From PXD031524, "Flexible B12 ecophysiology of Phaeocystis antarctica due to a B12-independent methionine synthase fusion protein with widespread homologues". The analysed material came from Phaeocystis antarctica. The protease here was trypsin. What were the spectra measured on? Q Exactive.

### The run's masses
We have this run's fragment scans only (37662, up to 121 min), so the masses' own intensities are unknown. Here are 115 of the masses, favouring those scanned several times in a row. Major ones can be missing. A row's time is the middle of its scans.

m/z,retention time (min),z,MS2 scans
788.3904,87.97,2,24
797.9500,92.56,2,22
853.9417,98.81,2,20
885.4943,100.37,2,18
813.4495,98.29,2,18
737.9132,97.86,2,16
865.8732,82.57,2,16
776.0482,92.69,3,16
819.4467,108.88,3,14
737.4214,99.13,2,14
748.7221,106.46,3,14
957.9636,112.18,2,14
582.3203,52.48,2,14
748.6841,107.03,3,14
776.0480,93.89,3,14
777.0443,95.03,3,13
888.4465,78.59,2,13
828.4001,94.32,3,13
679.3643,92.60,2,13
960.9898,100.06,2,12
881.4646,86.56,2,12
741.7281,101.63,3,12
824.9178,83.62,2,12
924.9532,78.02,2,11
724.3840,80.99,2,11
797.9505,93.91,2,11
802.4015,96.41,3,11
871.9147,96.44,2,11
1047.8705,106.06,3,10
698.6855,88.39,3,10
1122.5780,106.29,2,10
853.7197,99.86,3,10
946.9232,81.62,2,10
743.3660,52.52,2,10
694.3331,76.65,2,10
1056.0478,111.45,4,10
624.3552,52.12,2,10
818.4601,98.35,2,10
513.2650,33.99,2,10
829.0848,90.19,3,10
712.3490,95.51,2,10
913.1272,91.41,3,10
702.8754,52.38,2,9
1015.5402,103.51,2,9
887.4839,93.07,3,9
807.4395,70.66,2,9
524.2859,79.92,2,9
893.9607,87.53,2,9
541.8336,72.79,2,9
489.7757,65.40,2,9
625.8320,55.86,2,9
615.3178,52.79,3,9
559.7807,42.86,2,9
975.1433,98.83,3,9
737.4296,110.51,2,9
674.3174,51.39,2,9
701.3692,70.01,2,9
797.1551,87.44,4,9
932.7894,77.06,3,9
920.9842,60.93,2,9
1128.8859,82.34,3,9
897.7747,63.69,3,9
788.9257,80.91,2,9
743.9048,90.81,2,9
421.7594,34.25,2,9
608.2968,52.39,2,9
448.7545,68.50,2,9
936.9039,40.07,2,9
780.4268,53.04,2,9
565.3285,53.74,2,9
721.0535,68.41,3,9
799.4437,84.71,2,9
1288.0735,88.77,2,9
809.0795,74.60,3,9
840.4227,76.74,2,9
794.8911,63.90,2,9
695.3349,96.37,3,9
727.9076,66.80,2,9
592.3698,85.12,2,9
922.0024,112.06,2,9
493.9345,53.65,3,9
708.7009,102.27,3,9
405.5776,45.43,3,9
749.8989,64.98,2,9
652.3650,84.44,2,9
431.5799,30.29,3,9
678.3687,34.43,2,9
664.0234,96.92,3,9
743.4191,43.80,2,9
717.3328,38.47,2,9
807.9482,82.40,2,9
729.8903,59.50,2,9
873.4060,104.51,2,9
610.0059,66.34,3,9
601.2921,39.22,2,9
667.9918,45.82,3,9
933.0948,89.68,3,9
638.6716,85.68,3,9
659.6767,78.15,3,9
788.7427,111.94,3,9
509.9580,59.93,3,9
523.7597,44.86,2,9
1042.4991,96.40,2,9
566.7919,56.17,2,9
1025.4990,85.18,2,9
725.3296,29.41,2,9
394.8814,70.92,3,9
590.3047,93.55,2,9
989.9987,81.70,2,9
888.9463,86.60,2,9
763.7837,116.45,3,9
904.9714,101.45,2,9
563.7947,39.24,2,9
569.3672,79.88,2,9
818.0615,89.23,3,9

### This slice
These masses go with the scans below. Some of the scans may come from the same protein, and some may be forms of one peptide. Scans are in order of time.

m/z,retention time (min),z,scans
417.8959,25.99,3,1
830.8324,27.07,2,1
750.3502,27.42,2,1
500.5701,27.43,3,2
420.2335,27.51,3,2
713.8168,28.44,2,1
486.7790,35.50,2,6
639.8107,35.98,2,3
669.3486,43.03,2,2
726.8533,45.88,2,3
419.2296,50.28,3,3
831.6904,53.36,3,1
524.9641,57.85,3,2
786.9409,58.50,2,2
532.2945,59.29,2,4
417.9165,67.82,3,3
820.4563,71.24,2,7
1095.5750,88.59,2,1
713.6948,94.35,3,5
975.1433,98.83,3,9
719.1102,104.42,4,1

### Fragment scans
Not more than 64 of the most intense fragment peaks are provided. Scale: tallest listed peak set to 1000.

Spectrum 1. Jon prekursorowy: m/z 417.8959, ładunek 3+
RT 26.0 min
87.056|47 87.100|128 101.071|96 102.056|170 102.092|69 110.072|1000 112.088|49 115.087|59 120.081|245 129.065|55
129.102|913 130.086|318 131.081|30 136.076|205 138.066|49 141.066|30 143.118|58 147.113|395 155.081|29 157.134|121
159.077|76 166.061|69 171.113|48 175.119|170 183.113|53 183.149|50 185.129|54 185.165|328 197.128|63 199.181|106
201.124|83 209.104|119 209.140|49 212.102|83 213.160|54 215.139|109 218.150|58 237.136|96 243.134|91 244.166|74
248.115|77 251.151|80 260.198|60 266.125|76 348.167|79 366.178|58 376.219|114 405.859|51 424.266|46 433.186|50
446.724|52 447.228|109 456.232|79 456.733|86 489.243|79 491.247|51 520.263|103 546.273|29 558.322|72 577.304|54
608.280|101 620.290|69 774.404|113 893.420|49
Peak labels: 147.113 (y1) | 260.198 (y2) | 558.322 (y5) | 774.404 (y7) | 456.232 (y8²⁺) | 520.263 (y10²⁺) | 213.160 (b2) | 129.102 (y1-H2O) | 130.086 (y1-NH3) | 447.228 (y8-H2O²⁺) | 185.165 (a2) | 266.125 (GAH internal) | 87.056 (immonium N) | 110.072 (immonium H) | 456.733 (y8²⁺ isotope)
Peptide: VLGAHTDSPNLK
Confidence in the match: 0.99

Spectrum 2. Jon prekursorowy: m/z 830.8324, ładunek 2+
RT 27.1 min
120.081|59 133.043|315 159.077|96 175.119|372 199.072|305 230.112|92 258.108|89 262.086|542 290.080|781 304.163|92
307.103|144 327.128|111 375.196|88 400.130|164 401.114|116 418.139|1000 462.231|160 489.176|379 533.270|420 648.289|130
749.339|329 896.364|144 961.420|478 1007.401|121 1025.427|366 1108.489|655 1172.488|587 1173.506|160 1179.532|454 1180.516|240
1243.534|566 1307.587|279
Peak labels: 175.119 (y1) | 304.163 (y2) | 375.196 (y3) | 462.231 (y4) | 533.270 (y5) | 648.289 (y6) | 749.339 (y7) | 896.364 (y8) | 1025.427 (y9) | 1172.488 (y10) | 1243.534 (y11) | 290.080 (b2) | 418.139 (b3) | 489.176 (b4) | 961.420 (y9-CH4SO) | 1007.401 (y9-H2O) | 1108.489 (y10-CH4SO) | 1179.532 (y11-CH4SO) | 1307.587 (y12-CH4SO) | 400.130 (b3-H2O) | 401.114 (b3-NH3) | 133.043 (a1) | 262.086 (a2) | 159.077 (AS internal) | 230.112 (ASA internal) | 258.108 (EQ internal) | 120.081 (immonium F)
Peptide: C(cam)EQAFEM(ox)TDASAER
Confidence in the match: 0.99

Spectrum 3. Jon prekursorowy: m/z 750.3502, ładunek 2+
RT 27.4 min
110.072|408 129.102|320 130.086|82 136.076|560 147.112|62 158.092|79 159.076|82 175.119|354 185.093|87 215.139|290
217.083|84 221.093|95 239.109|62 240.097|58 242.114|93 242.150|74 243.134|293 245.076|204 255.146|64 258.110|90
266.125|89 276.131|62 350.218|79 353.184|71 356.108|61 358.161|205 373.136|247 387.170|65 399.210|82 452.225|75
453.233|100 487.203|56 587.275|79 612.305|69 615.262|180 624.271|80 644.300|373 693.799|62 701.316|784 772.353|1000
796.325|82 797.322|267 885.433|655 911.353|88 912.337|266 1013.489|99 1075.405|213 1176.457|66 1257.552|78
Peak labels: 175.119 (y1) | 399.210 (y3) | 587.275 (y5) | 644.300 (y6) | 701.316 (y7) | 772.353 (y8) | 885.433 (y9) | 1013.489 (y10) | 1257.552 (y12) | 693.799 (y13²⁺) | 243.134 (b2) | 358.161 (b3) | 487.203 (b4) | 615.262 (b5) | 158.092 (y1-NH3) | 215.139 (a2) | 217.083 (ED-CO internal) | 240.097 (EQ-H2O internal) | 242.150 (QL internal) | 245.076 (ED internal) | 258.110 (EQ internal) | 373.136 (DEQ internal) | 110.072 (immonium H)
Peptide: IEDEQLAGGGMSHR
Confidence in the match: 0.99

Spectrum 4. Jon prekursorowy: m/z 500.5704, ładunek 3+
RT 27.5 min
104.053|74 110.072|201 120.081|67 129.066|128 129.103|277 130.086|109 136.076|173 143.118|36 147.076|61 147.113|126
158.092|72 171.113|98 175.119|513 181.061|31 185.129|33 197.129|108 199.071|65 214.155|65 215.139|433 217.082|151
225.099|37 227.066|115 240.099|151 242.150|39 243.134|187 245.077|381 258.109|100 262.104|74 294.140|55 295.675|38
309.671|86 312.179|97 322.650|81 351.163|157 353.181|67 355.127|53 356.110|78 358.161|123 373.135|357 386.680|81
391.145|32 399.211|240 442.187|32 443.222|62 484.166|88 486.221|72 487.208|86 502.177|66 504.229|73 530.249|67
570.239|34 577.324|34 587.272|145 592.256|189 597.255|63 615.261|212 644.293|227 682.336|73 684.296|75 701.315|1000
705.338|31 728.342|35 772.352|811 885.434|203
The same neutral mass as scan 3, at another charge and at about the same time. The peaks in common include scan 3's b5, y1, y3, y5, y6, y7, y8 and y9.
Peak labels: 175.119 (y1) | 312.179 (y2) | 399.211 (y3) | 530.249 (y4) | 587.272 (y5) | 294.140 (y5²⁺) | 644.293 (y6) | 322.650 (y6²⁺) | 701.315 (y7) | 351.163 (y7²⁺) | 772.352 (y8) | 386.680 (y8²⁺) | 885.434 (y9) | 443.222 (y9²⁺) | 243.134 (b2) | 358.161 (b3) | 487.208 (b4) | 615.261 (b5) | 728.342 (b6) | 158.092 (y1-NH3) | 684.296 (y7-NH3) | 597.255 (b5-H2O) | 215.139 (a2) | 129.066 (AG internal) | 185.129 (LA internal) | 214.155 (QL-CO internal) | 217.082 (ED-CO internal) | 225.099 (SH internal) | 227.066 (ED-H2O internal) | 240.099 (EQ-H2O internal) | 242.150 (QL internal) | 245.077 (ED internal) | 258.109 (EQ internal) | 355.127 (DEQ-H2O internal) | 373.135 (DEQ internal) | 486.221 (DEQL internal) | 502.177 (EDEQ internal) | 104.053 (immonium M) | 110.072 (immonium H)
Peptide: IEDEQLAGGGMSHR
Confidence in the match: 0.99

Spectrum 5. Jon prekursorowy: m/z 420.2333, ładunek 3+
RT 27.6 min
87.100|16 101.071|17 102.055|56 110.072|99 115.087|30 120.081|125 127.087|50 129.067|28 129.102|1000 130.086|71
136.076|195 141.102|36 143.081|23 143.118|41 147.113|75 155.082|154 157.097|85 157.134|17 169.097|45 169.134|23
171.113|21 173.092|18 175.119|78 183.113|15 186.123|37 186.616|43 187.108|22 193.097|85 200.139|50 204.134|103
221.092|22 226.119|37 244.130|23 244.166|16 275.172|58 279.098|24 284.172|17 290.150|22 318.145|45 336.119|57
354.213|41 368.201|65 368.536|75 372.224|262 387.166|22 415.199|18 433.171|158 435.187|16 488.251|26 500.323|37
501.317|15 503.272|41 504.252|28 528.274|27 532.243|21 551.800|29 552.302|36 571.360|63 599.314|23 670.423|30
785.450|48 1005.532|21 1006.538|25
Peak labels: 147.113 (y1) | 204.134 (y2) | 275.172 (y3) | 372.224 (y4) | 186.616 (y4²⁺) | 500.323 (y5) | 571.360 (y6) | 670.423 (y7) | 785.450 (y8) | 1005.532 (y10) | 503.272 (y10²⁺) | 551.800 (y11²⁺) | 368.201 (y11³⁺) | 157.097 (b2) | 528.274 (b11²⁺) | 130.086 (y1-NH3) | 186.123 (y2-H2O) | 187.108 (y2-NH3) | 354.213 (y4-H2O) | 129.102 (a2) | 101.071 (AG-CO internal) | 127.087 (PG-CO internal) | 129.067 (AG internal) | 141.102 (PA-CO internal) | 143.118 (VA-CO internal) | 155.082 (PG internal) | 169.097 (PA internal) | 171.113 (VA internal) | 193.097 (GY-CO internal) | 200.139 (AK internal) | 221.092 (GY internal) | 226.119 (PAG internal) | 279.098 (YD internal) | 318.145 (PGY internal) | 336.119 (GYD internal) | 433.171 (PGYD internal) | 435.187 (GYDV internal) | 532.243 (PGYDV internal) | 136.076 (immonium Y) | 368.536 (y11³⁺ isotope) | 552.302 (y11²⁺ isotope) | 1006.538 (y10 isotope)
Peptide: GVPGYDVAKPAGK
Confidence in the match: 0.99

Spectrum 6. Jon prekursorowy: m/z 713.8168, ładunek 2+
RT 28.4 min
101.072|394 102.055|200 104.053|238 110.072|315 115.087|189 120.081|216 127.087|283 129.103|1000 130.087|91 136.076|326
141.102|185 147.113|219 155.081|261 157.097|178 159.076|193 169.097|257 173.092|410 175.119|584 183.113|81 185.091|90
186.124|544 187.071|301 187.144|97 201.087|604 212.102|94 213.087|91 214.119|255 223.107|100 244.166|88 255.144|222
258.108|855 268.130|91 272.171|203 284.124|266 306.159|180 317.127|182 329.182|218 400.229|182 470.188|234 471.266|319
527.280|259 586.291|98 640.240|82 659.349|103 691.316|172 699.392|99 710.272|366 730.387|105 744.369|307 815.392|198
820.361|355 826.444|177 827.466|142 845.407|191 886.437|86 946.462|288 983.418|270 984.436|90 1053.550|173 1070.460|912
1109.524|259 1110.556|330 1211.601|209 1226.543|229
Peak labels: 175.119 (y1) | 306.159 (y2) | 691.316 (y5) | 820.361 (y6) | 983.418 (y7) | 1070.460 (y8) | 1226.543 (y10) | 201.087 (b2) | 258.108 (b3) | 173.092 (a2) | 101.072 (immonium Q) | 102.055 (immonium E) | 104.053 (immonium M) | 136.076 (immonium Y)
Peptide: AEGVSYEQQEMR
Confidence in the match: 0.99

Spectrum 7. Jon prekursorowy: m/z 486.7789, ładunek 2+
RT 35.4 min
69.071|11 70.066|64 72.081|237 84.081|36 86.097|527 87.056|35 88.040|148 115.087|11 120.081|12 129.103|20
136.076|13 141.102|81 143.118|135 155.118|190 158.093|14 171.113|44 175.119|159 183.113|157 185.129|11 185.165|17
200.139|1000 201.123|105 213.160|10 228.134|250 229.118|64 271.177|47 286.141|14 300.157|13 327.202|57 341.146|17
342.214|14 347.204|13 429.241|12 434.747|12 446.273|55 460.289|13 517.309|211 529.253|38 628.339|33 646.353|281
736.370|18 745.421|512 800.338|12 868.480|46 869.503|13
Peak labels: 175.119 (y1) | 446.273 (y4) | 517.309 (y5) | 646.353 (y6) | 745.421 (y7) | 228.134 (b2) | 327.202 (b3) | 158.093 (y1-NH3) | 271.177 (y2-NH3) | 342.214 (y3-NH3) | 628.339 (y6-H2O) | 87.056 (a1) | 200.139 (a2) | 185.129 (AL internal) | 185.165 (IV-CO internal) | 201.123 (VE-CO internal) | 213.160 (IV internal) | 229.118 (VE internal) | 300.157 (VEA internal) | 72.081 (immonium V) | 86.097 (immonium L/I)
Peptide: NIVEASALR
Confidence in the match: 0.99

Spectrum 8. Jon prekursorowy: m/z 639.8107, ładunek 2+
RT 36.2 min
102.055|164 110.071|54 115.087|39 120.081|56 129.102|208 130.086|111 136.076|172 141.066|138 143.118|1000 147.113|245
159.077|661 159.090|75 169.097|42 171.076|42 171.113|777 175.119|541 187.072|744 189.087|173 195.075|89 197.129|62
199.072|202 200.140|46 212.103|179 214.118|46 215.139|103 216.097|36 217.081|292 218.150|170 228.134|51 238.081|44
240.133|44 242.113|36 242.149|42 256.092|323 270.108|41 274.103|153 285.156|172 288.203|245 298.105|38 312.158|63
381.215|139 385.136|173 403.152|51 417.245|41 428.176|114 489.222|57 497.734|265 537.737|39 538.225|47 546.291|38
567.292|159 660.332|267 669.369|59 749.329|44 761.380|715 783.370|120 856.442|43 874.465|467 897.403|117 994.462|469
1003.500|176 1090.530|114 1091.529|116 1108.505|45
Peak labels: 147.113 (y1) | 218.150 (y2) | 381.215 (y3) | 567.292 (y4) | 783.370 (y6) | 897.403 (y7) | 994.462 (y8) | 497.734 (y8²⁺) | 1108.505 (y9) | 171.113 (b2) | 285.156 (b3) | 129.102 (y1-H2O) | 130.086 (y1-NH3) | 200.140 (y2-H2O) | 489.222 (y8-NH3²⁺) | 143.118 (a2) | 428.176 (PNSE internal) | 102.055 (immonium E) | 136.076 (immonium Y) | 159.090 (immonium W)
Peptide: AVNPNSEWYAK
Confidence in the match: 0.99

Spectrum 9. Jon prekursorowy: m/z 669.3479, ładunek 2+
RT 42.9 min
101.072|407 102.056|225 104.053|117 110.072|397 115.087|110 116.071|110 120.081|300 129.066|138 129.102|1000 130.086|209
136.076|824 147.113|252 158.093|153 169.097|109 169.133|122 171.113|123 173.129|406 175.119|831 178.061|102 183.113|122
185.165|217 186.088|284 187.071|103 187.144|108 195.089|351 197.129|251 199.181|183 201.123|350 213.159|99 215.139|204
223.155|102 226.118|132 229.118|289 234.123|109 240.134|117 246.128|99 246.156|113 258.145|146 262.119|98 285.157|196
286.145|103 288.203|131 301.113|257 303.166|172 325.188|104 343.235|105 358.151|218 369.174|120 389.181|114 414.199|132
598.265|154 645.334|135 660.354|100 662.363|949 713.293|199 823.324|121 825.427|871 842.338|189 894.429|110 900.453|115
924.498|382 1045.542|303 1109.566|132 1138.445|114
Peak labels: 175.119 (y1) | 662.363 (y5) | 825.427 (y6) | 924.498 (y7) | 1109.566 (y9) | 229.118 (b2) | 414.199 (b4) | 158.093 (y1-NH3) | 645.334 (y5-NH3) | 201.123 (a2) | 258.145 (a3) | 285.157 (GQV internal) | 301.113 (DGQ internal) | 389.181 (PYQ internal) | 101.072 (immonium Q) | 136.076 (immonium Y)
Peptide: LDGQVYPYQVR
Confidence in the match: 0.99

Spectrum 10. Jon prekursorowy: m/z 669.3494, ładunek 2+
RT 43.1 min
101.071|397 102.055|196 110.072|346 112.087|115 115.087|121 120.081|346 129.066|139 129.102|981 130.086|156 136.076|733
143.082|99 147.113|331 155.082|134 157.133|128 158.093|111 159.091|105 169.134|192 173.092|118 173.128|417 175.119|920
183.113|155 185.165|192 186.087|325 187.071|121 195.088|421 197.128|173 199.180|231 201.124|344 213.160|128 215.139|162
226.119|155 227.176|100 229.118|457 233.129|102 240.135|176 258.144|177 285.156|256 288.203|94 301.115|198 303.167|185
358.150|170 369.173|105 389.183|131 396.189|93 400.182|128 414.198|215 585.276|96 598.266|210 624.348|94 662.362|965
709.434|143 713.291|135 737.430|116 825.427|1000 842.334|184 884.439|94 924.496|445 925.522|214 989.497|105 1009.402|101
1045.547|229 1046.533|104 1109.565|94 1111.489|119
The same precursor as scan 9 and at about the same time. Recurring here: that scan's b2, b4, y1, y5, y6, y7 and y9.
Peak labels: 175.119 (y1) | 662.362 (y5) | 825.427 (y6) | 924.496 (y7) | 1109.565 (y9) | 229.118 (b2) | 414.198 (b4) | 158.093 (y1-NH3) | 396.189 (b4-H2O) | 201.124 (a2) | 258.144 (a3) | 285.156 (GQV internal) | 301.115 (DGQ internal) | 389.183 (PYQ internal) | 400.182 (DGQV internal) | 101.071 (immonium Q) | 112.087 (immonium R-NH3) | 136.076 (immonium Y)
Peptide: LDGQVYPYQVR
Confidence in the match: 0.99

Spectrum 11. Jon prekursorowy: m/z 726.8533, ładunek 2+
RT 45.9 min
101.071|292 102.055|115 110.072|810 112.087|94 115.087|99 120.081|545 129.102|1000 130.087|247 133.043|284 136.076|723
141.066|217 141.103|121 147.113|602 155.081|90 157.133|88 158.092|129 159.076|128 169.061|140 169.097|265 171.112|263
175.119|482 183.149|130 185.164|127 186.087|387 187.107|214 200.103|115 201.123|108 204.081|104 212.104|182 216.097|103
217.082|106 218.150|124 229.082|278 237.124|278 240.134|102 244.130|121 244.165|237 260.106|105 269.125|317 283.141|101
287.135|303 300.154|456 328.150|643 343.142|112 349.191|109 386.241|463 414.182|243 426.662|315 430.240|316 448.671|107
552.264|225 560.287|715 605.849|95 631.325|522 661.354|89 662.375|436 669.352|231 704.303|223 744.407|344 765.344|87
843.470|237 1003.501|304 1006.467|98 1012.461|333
Peak labels: 147.113 (y1) | 218.150 (y2) | 349.191 (y3) | 560.287 (y5) | 631.325 (y6) | 744.407 (y7) | 843.470 (y8) | 1003.501 (y9) | 186.087 (b2) | 287.135 (b3) | 129.102 (y1-H2O) | 130.087 (y1-NH3) | 201.123 (y2-NH3) | 169.061 (b2-NH3) | 269.125 (b3-H2O) | 158.092 (a2) | 283.141 (APN internal) | 343.142 (PNM internal) | 414.182 (APNM internal) | 133.043 (immonium C(cam)) | 136.076 (immonium Y)
Peptide: ANTYC(cam)VIAPNMAK
Confidence in the match: 0.99

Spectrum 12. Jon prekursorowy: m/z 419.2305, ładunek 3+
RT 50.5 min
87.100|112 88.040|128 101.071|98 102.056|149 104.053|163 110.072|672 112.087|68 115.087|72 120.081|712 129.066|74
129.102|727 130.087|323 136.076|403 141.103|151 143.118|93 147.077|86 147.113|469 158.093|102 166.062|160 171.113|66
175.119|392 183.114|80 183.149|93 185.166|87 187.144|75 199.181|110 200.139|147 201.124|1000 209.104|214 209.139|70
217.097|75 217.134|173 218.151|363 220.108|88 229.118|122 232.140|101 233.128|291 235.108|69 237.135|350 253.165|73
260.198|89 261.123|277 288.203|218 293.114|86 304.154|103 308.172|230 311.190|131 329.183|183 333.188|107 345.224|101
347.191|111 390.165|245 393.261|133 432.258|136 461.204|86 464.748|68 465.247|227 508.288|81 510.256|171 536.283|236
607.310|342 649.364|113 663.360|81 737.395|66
Peak labels: 147.113 (y1) | 218.151 (y2) | 347.191 (y3) | 510.256 (y4) | 607.310 (y5) | 304.154 (y5²⁺) | 464.748 (y8²⁺) | 229.118 (b2) | 465.247 (b4) | 233.128 (b4²⁺) | 536.283 (b5) | 649.364 (b6) | 129.102 (y1-H2O) | 130.087 (y1-NH3) | 200.139 (y2-H2O) | 329.183 (y3-H2O) | 88.040 (a1) | 201.124 (a2) | 508.288 (a5) | 209.104 (HA internal) | 209.139 (VH-CO internal) | 237.135 (VH internal) | 261.123 (PY internal) | 293.114 (YE internal) | 308.172 (VHA internal) | 390.165 (PYE internal) | 461.204 (PYEA internal) | 102.056 (immonium E) | 110.072 (immonium H) | 136.076 (immonium Y)
Peptide: DLVHAIPYEAK
Confidence in the match: 0.99

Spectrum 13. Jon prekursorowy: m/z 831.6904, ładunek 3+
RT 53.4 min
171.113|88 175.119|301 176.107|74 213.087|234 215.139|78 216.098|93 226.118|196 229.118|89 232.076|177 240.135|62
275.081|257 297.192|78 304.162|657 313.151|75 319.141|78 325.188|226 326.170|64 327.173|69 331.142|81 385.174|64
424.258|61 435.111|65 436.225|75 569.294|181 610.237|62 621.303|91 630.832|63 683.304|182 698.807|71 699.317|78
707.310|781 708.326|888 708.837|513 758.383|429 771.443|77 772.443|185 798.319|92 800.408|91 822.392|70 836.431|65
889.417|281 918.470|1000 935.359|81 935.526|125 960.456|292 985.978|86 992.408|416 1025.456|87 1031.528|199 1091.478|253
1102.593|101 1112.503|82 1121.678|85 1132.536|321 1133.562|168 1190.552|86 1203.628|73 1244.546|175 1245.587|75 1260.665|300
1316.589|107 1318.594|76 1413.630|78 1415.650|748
Peak labels: 175.119 (y1) | 304.162 (y2) | 683.304 (y5) | 798.319 (y6) | 992.408 (y8) | 1091.478 (y9) | 1190.552 (y10) | 1318.594 (y12) | 1415.650 (y13) | 708.326 (y13²⁺) | 171.113 (b2) | 331.142 (b3) | 1244.546 (y11-NH3) | 699.317 (y13-H2O²⁺) | 226.118 (PGA internal) | 325.188 (PGAV internal) | 424.258 (PGAVV internal) | 435.111 (C(cam)NC(cam) internal)
Peptide: VAC(cam)NC(cam)GTWEPGAVVGHDYTDER
Confidence in the match: 0.99

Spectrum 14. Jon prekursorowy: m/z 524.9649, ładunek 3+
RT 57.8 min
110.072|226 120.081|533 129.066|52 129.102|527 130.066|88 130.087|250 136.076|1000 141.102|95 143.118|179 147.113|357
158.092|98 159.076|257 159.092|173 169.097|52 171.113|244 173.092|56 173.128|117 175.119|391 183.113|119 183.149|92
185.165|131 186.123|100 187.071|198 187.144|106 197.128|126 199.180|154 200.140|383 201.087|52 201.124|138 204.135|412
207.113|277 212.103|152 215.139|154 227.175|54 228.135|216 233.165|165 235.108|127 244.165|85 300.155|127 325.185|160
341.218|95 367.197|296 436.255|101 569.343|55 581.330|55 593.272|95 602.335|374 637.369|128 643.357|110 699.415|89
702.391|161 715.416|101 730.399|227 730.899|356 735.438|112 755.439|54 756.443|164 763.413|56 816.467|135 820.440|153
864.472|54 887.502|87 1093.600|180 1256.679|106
Peak labels: 147.113 (y1) | 204.135 (y2) | 367.197 (y3) | 637.369 (y11²⁺) | 730.399 (y13²⁺) | 171.113 (b2) | 300.155 (b3) | 129.102 (y1-H2O) | 130.087 (y1-NH3) | 186.123 (y2-H2O) | 143.118 (a2) | 325.185 (PLN internal) | 136.076 (immonium Y) | 730.899 (y13²⁺ isotope)
Peptide: LGEILRPLNAEYGK
Confidence in the match: 0.90

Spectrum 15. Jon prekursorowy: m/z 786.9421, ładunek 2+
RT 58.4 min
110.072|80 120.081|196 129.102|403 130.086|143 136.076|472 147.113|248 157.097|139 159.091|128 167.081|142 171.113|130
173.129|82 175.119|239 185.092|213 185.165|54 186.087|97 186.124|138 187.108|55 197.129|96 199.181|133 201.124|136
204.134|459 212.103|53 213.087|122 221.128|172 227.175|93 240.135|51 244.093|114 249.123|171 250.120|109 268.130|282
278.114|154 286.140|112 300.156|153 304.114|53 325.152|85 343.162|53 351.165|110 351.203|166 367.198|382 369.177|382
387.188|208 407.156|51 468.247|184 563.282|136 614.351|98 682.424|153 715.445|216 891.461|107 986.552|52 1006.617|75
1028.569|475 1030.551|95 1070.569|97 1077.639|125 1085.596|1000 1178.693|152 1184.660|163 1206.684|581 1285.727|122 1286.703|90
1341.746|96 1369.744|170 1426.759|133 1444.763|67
Same neutral mass as scan 14, in a different charge state. Recurring here: that scan's b2, b3, y1, y2 and y3.
Peak labels: 147.113 (y1) | 204.134 (y2) | 367.198 (y3) | 891.461 (y8) | 171.113 (b2) | 300.156 (b3) | 682.424 (b6) | 1077.639 (b10) | 1206.684 (b11) | 1369.744 (b12) | 1426.759 (b13) | 129.102 (y1-H2O) | 130.086 (y1-NH3) | 186.124 (y2-H2O) | 187.108 (y2-NH3) | 1178.693 (a11) | 1341.746 (a12) | 136.076 (immonium Y)
Peptide: LGEILRPLNAEYGK
Confidence in the match: 0.99

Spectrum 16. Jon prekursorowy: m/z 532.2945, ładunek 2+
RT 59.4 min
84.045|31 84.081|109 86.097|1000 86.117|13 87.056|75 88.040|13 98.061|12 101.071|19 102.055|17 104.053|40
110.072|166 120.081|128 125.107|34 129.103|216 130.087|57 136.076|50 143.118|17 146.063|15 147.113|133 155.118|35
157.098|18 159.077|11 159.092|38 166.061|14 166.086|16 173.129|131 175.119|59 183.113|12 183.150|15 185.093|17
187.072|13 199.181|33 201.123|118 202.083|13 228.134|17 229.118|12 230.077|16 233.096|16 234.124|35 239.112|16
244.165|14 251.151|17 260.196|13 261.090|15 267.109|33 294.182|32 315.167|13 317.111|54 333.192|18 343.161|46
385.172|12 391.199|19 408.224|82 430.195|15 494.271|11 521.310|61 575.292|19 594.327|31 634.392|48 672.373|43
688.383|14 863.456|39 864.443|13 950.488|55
Peak labels: 147.113 (y1) | 294.182 (y2) | 408.224 (y3) | 521.310 (y4) | 634.392 (y5) | 863.456 (y7) | 950.488 (y8) | 201.123 (b2) | 315.167 (b3) | 430.195 (b4) | 129.103 (y1-H2O) | 130.087 (y1-NH3) | 391.199 (y3-NH3) | 183.113 (b2-H2O) | 173.129 (a2) | 202.083 (SN internal) | 228.134 (IN internal) | 229.118 (DL internal) | 230.077 (ND internal) | 317.111 (SND internal) | 343.161 (NDL internal) | 84.081 (immonium K-NH3) | 86.097 (immonium L/I) | 87.056 (immonium N) | 88.040 (immonium D) | 120.081 (immonium F)
Peptide: LSNDLINFK
Confidence in the match: 0.99

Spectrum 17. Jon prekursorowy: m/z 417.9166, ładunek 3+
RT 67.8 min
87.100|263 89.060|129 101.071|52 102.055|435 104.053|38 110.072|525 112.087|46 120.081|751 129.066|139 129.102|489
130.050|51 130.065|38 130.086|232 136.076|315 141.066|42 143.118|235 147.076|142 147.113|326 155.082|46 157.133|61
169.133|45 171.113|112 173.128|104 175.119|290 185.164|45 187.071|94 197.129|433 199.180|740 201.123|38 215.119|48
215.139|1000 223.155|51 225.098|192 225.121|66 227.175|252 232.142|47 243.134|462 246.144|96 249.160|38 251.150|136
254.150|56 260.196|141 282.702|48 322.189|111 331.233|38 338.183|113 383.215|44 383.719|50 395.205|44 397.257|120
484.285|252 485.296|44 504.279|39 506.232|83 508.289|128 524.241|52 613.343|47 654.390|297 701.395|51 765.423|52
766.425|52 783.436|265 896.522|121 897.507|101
Peak labels: 147.113 (y1) | 260.196 (y2) | 397.257 (y3) | 484.285 (y4) | 654.390 (y6) | 783.436 (y7) | 896.522 (y8) | 227.175 (b2) | 129.102 (y1-H2O) | 130.086 (y1-NH3) | 765.423 (y7-H2O) | 383.215 (y7-H2O²⁺) | 504.279 (y9-H2O²⁺) | 199.180 (a2) | 338.183 (LSH internal) | 395.205 (GLSH internal) | 102.055 (immonium E) | 110.072 (immonium H) | 766.425 (y7-H2O isotope)
Peptide: ILEIEGLSHLK
Confidence in the match: 0.99

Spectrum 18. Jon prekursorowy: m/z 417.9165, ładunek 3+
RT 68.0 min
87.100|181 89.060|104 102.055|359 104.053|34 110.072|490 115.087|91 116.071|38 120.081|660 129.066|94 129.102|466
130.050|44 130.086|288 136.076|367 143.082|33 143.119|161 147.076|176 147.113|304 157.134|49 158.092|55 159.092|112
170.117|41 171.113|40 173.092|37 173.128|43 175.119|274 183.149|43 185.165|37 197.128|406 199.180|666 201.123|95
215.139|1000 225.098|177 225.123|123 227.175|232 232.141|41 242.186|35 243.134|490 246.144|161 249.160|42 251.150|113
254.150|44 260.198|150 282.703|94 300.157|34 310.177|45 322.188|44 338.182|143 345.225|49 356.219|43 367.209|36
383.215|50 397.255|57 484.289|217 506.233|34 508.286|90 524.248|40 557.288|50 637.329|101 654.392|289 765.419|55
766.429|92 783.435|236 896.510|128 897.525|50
The same precursor as scan 17 and at about the same time. The peaks in common include that scan's b2, y1, y2, y3, y4, y6 and y7.
Peak labels: 147.113 (y1) | 260.198 (y2) | 397.255 (y3) | 484.289 (y4) | 654.392 (y6) | 783.435 (y7) | 227.175 (b2) | 356.219 (b3) | 129.102 (y1-H2O) | 130.086 (y1-NH3) | 242.186 (y2-H2O) | 765.419 (y7-H2O) | 383.215 (y7-H2O²⁺) | 199.180 (a2) | 300.157 (IEG internal) | 338.182 (LSH internal) | 102.055 (immonium E) | 110.072 (immonium H)
Peptide: ILEIEGLSHLK
Confidence in the match: 0.99

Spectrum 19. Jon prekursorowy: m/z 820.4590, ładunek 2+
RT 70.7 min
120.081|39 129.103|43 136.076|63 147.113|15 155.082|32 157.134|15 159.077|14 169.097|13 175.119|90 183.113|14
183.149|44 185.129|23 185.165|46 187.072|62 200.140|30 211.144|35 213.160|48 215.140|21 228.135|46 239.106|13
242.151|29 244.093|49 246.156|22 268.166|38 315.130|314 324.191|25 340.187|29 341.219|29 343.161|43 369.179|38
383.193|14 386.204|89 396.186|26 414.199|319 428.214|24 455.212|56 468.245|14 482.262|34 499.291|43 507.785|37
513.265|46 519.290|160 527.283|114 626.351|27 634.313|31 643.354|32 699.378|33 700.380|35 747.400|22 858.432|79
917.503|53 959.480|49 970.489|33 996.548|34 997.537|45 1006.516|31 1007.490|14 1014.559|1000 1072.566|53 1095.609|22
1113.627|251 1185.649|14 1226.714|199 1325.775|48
Peak labels: none made
Peptide: no peptide assigned

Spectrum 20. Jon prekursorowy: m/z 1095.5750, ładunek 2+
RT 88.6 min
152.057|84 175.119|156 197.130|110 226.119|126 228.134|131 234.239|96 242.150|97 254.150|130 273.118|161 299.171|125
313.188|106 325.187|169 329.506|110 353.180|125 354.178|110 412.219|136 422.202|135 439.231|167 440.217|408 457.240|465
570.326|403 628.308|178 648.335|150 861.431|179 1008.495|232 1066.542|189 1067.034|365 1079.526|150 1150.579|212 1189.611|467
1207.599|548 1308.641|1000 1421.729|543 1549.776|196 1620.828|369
Peak labels: 861.431 (y7) | 1008.495 (y8) | 1079.526 (y9) | 1150.579 (y10) | 1207.599 (y11) | 1308.641 (y12) | 1421.729 (y13) | 1549.776 (y14) | 1620.828 (y15) | 457.240 (b5) | 570.326 (b6) | 254.150 (b3-H2O) | 325.187 (b4-H2O) | 439.231 (b5-H2O) | 440.217 (b5-NH3) | 228.134 (NL internal) | 242.150 (QL internal) | 273.118 (SAN internal) | 299.171 (ANL internal) | 313.188 (LAQ internal)
Peptide: AISANLAQLTGAAFTNEQIEK
Confidence in the match: 0.99

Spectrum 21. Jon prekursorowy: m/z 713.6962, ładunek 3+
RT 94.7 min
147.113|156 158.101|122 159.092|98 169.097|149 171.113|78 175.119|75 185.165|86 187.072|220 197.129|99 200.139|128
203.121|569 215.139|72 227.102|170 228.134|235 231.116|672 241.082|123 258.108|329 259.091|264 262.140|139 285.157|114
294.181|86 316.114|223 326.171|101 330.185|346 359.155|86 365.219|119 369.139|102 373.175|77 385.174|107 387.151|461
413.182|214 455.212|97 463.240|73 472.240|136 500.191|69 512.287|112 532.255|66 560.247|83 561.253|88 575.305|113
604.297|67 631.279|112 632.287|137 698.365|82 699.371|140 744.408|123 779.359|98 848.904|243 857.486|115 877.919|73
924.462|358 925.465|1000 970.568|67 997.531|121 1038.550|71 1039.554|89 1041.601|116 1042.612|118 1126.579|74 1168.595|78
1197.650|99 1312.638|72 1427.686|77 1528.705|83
Peak labels: 147.113 (y1) | 262.140 (y2) | 575.305 (y5) | 997.531 (y9) | 1126.579 (y10) | 1312.638 (y12) | 1528.705 (y14) | 848.904 (y16²⁺) | 231.116 (b2) | 330.185 (b3) | 373.175 (y3-H2O) | 203.121 (a2) | 316.114 (DAE internal) | 385.174 (PATD internal)
Peptide: MVVLPATDDAEATLHALEDK
Confidence in the match: 0.99
Likely also present: AGEEIPEWFAFK, 2+, precursor 712.35. Ions: 258.108 (b3) | 294.181 (y2) | 365.219 (y3) | 387.151 (b4) | 512.287 (y4) | 698.365 (y5) | 924.462 (y7)

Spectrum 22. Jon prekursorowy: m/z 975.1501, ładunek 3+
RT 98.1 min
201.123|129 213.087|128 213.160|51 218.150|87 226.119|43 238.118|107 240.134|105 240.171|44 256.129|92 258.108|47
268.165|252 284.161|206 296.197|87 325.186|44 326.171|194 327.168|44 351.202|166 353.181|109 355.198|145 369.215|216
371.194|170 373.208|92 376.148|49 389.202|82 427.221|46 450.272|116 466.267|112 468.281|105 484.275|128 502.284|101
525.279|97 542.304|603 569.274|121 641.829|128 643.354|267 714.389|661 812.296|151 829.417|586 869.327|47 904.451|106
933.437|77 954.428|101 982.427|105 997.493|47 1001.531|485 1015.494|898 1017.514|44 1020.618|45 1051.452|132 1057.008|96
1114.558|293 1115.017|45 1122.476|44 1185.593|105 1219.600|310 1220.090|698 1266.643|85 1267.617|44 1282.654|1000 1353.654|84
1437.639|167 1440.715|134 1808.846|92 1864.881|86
Peak labels: 218.150 (y2) | 1001.531 (y9) | 1266.643 (y12) | 904.451 (y16²⁺) | 1864.881 (y17) | 1057.008 (y19²⁺) | 1219.600 (y22²⁺) | 1353.654 (b25²⁺) | 201.123 (y2-NH3) | 997.493 (y18-H2O²⁺) | 268.165 (b3-H2O) | 369.215 (b4-H2O) | 468.281 (b5-H2O) | 1114.558 (b21-H2O²⁺) | 258.108 (EAG internal) | 326.171 (PLD internal) | 373.208 (ATTV internal) | 427.221 (PLDT internal)
Peptide: IATTVPLDTFGPWEEAGHPPEAEFIAK
Confidence in the match: 0.90

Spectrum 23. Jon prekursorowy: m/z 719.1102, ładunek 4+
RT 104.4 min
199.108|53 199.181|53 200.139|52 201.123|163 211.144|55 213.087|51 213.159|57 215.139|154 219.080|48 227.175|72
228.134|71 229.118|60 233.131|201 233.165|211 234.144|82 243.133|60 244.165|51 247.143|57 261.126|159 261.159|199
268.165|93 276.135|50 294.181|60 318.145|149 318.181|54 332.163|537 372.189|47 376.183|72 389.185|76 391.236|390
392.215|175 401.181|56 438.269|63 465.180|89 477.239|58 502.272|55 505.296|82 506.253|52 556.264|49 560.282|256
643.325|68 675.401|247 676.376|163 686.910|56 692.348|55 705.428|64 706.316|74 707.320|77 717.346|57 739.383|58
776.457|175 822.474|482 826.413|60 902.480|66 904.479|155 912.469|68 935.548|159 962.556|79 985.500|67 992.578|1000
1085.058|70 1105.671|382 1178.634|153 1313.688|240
Peak labels: 294.181 (y2) | 391.236 (y3) | 506.253 (y4) | 692.348 (y5) | 1313.688 (y11) | 826.413 (y21³⁺) | 560.282 (b6) | 707.320 (b7) | 902.480 (y16-H2O²⁺) | 643.325 (b7-CH4SO)
Peptide: GGKPGYM(ox)PTFSANVHPSPLNLWDPFK
Confidence in the match: 0.90

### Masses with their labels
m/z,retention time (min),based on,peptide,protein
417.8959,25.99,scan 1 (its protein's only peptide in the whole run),VLGAHTDSPNLK,aspartyl aminopeptidase (A0A7S0HYI1) (rests on one peptide)
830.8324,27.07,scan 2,C(cam)EQAFEM(ox)TDASAER,aconitate hydratase (A0A7S0HWX6)
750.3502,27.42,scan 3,IEDEQLAGGGMSHR,4-hydroxy-tetrahydrodipicolinate reductase (A0A7S0ER89)
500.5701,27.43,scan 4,IEDEQLAGGGMSHR,4-hydroxy-tetrahydrodipicolinate reductase (A0A7S0ER89)
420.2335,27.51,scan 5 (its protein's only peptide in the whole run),GVPGYDVAKPAGK,Uncharacterized protein (A0A7S0HM88) (rests on one peptide)
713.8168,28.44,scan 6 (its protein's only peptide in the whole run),AEGVSYEQQEMR,Uncharacterized protein (A0A7S0I0V0) (rests on one peptide)
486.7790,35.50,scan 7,NIVEASALR,40S ribosomal protein S26 (A0A7S0HCR9)
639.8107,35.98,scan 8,AVNPNSEWYAK,4-hydroxy-tetrahydrodipicolinate reductase (A0A7S0ER89)
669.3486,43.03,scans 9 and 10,LDGQVYPYQVR,Uncharacterized protein (A0A7S0ERR7)
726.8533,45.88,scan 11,ANTYC(cam)VIAPNMAK,4-hydroxy-tetrahydrodipicolinate reductase (A0A7S0ER89)
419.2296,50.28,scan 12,DLVHAIPYEAK,aconitate hydratase (A0A7S0HWX6)
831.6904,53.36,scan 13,VAC(cam)NC(cam)GTWEPGAVVGHDYTDER,Uncharacterized protein (A0A7S0ERR7)
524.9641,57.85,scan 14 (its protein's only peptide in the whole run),LGEILRPLNAEYGK,psbH (rests on one peptide)
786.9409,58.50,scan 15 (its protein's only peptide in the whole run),LGEILRPLNAEYGK,psbH (rests on one peptide)
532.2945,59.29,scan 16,LSNDLINFK,atp8
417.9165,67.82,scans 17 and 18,ILEIEGLSHLK,aconitate hydratase (A0A7S0HWX6)
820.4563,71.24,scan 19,no label,-
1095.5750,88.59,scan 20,AISANLAQLTGAAFTNEQIEK,4-hydroxy-tetrahydrodipicolinate reductase (A0A7S0ER89)
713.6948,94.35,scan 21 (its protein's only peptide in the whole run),MVVLPATDDAEATLHALEDK,Uncharacterized protein (A0A7S0I5I1) (rests on one peptide)
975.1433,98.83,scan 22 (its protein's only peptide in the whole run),IATTVPLDTFGPWEEAGHPPEAEFIAK,Uncharacterized protein (A0A7S0NB29) (rests on one peptide)
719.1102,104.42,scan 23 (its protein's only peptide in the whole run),GGKPGYM(ox)PTFSANVHPSPLNLWDPFK,"Chlorophyll a-b binding protein, chloroplastic (A0A7S0NE68) (rests on one peptide)"

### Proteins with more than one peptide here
- Scans 2, 12, 17 and 18: 3 peptides of aconitate hydratase (PANT1444_LOCUS17584, A0A7S0HWX6). These scans cover residues 583-593 and 613-637 of its 672 residues.
- Scans 3, 4, 8, 11 and 20: 4 peptides of 4-hydroxy-tetrahydrodipicolinate reductase (PANT1444_LOCUS11339, A0A7S0ER89). These scans cover residues 113-123, 147-159, 203-223 and 226-239 of its 315 residues.
- Scans 9, 10 and 13: 2 peptides of Uncharacterized protein (PANT1444_LOCUS12319, A0A7S0ERR7). These scans cover residues 19-51 of its 158 residues.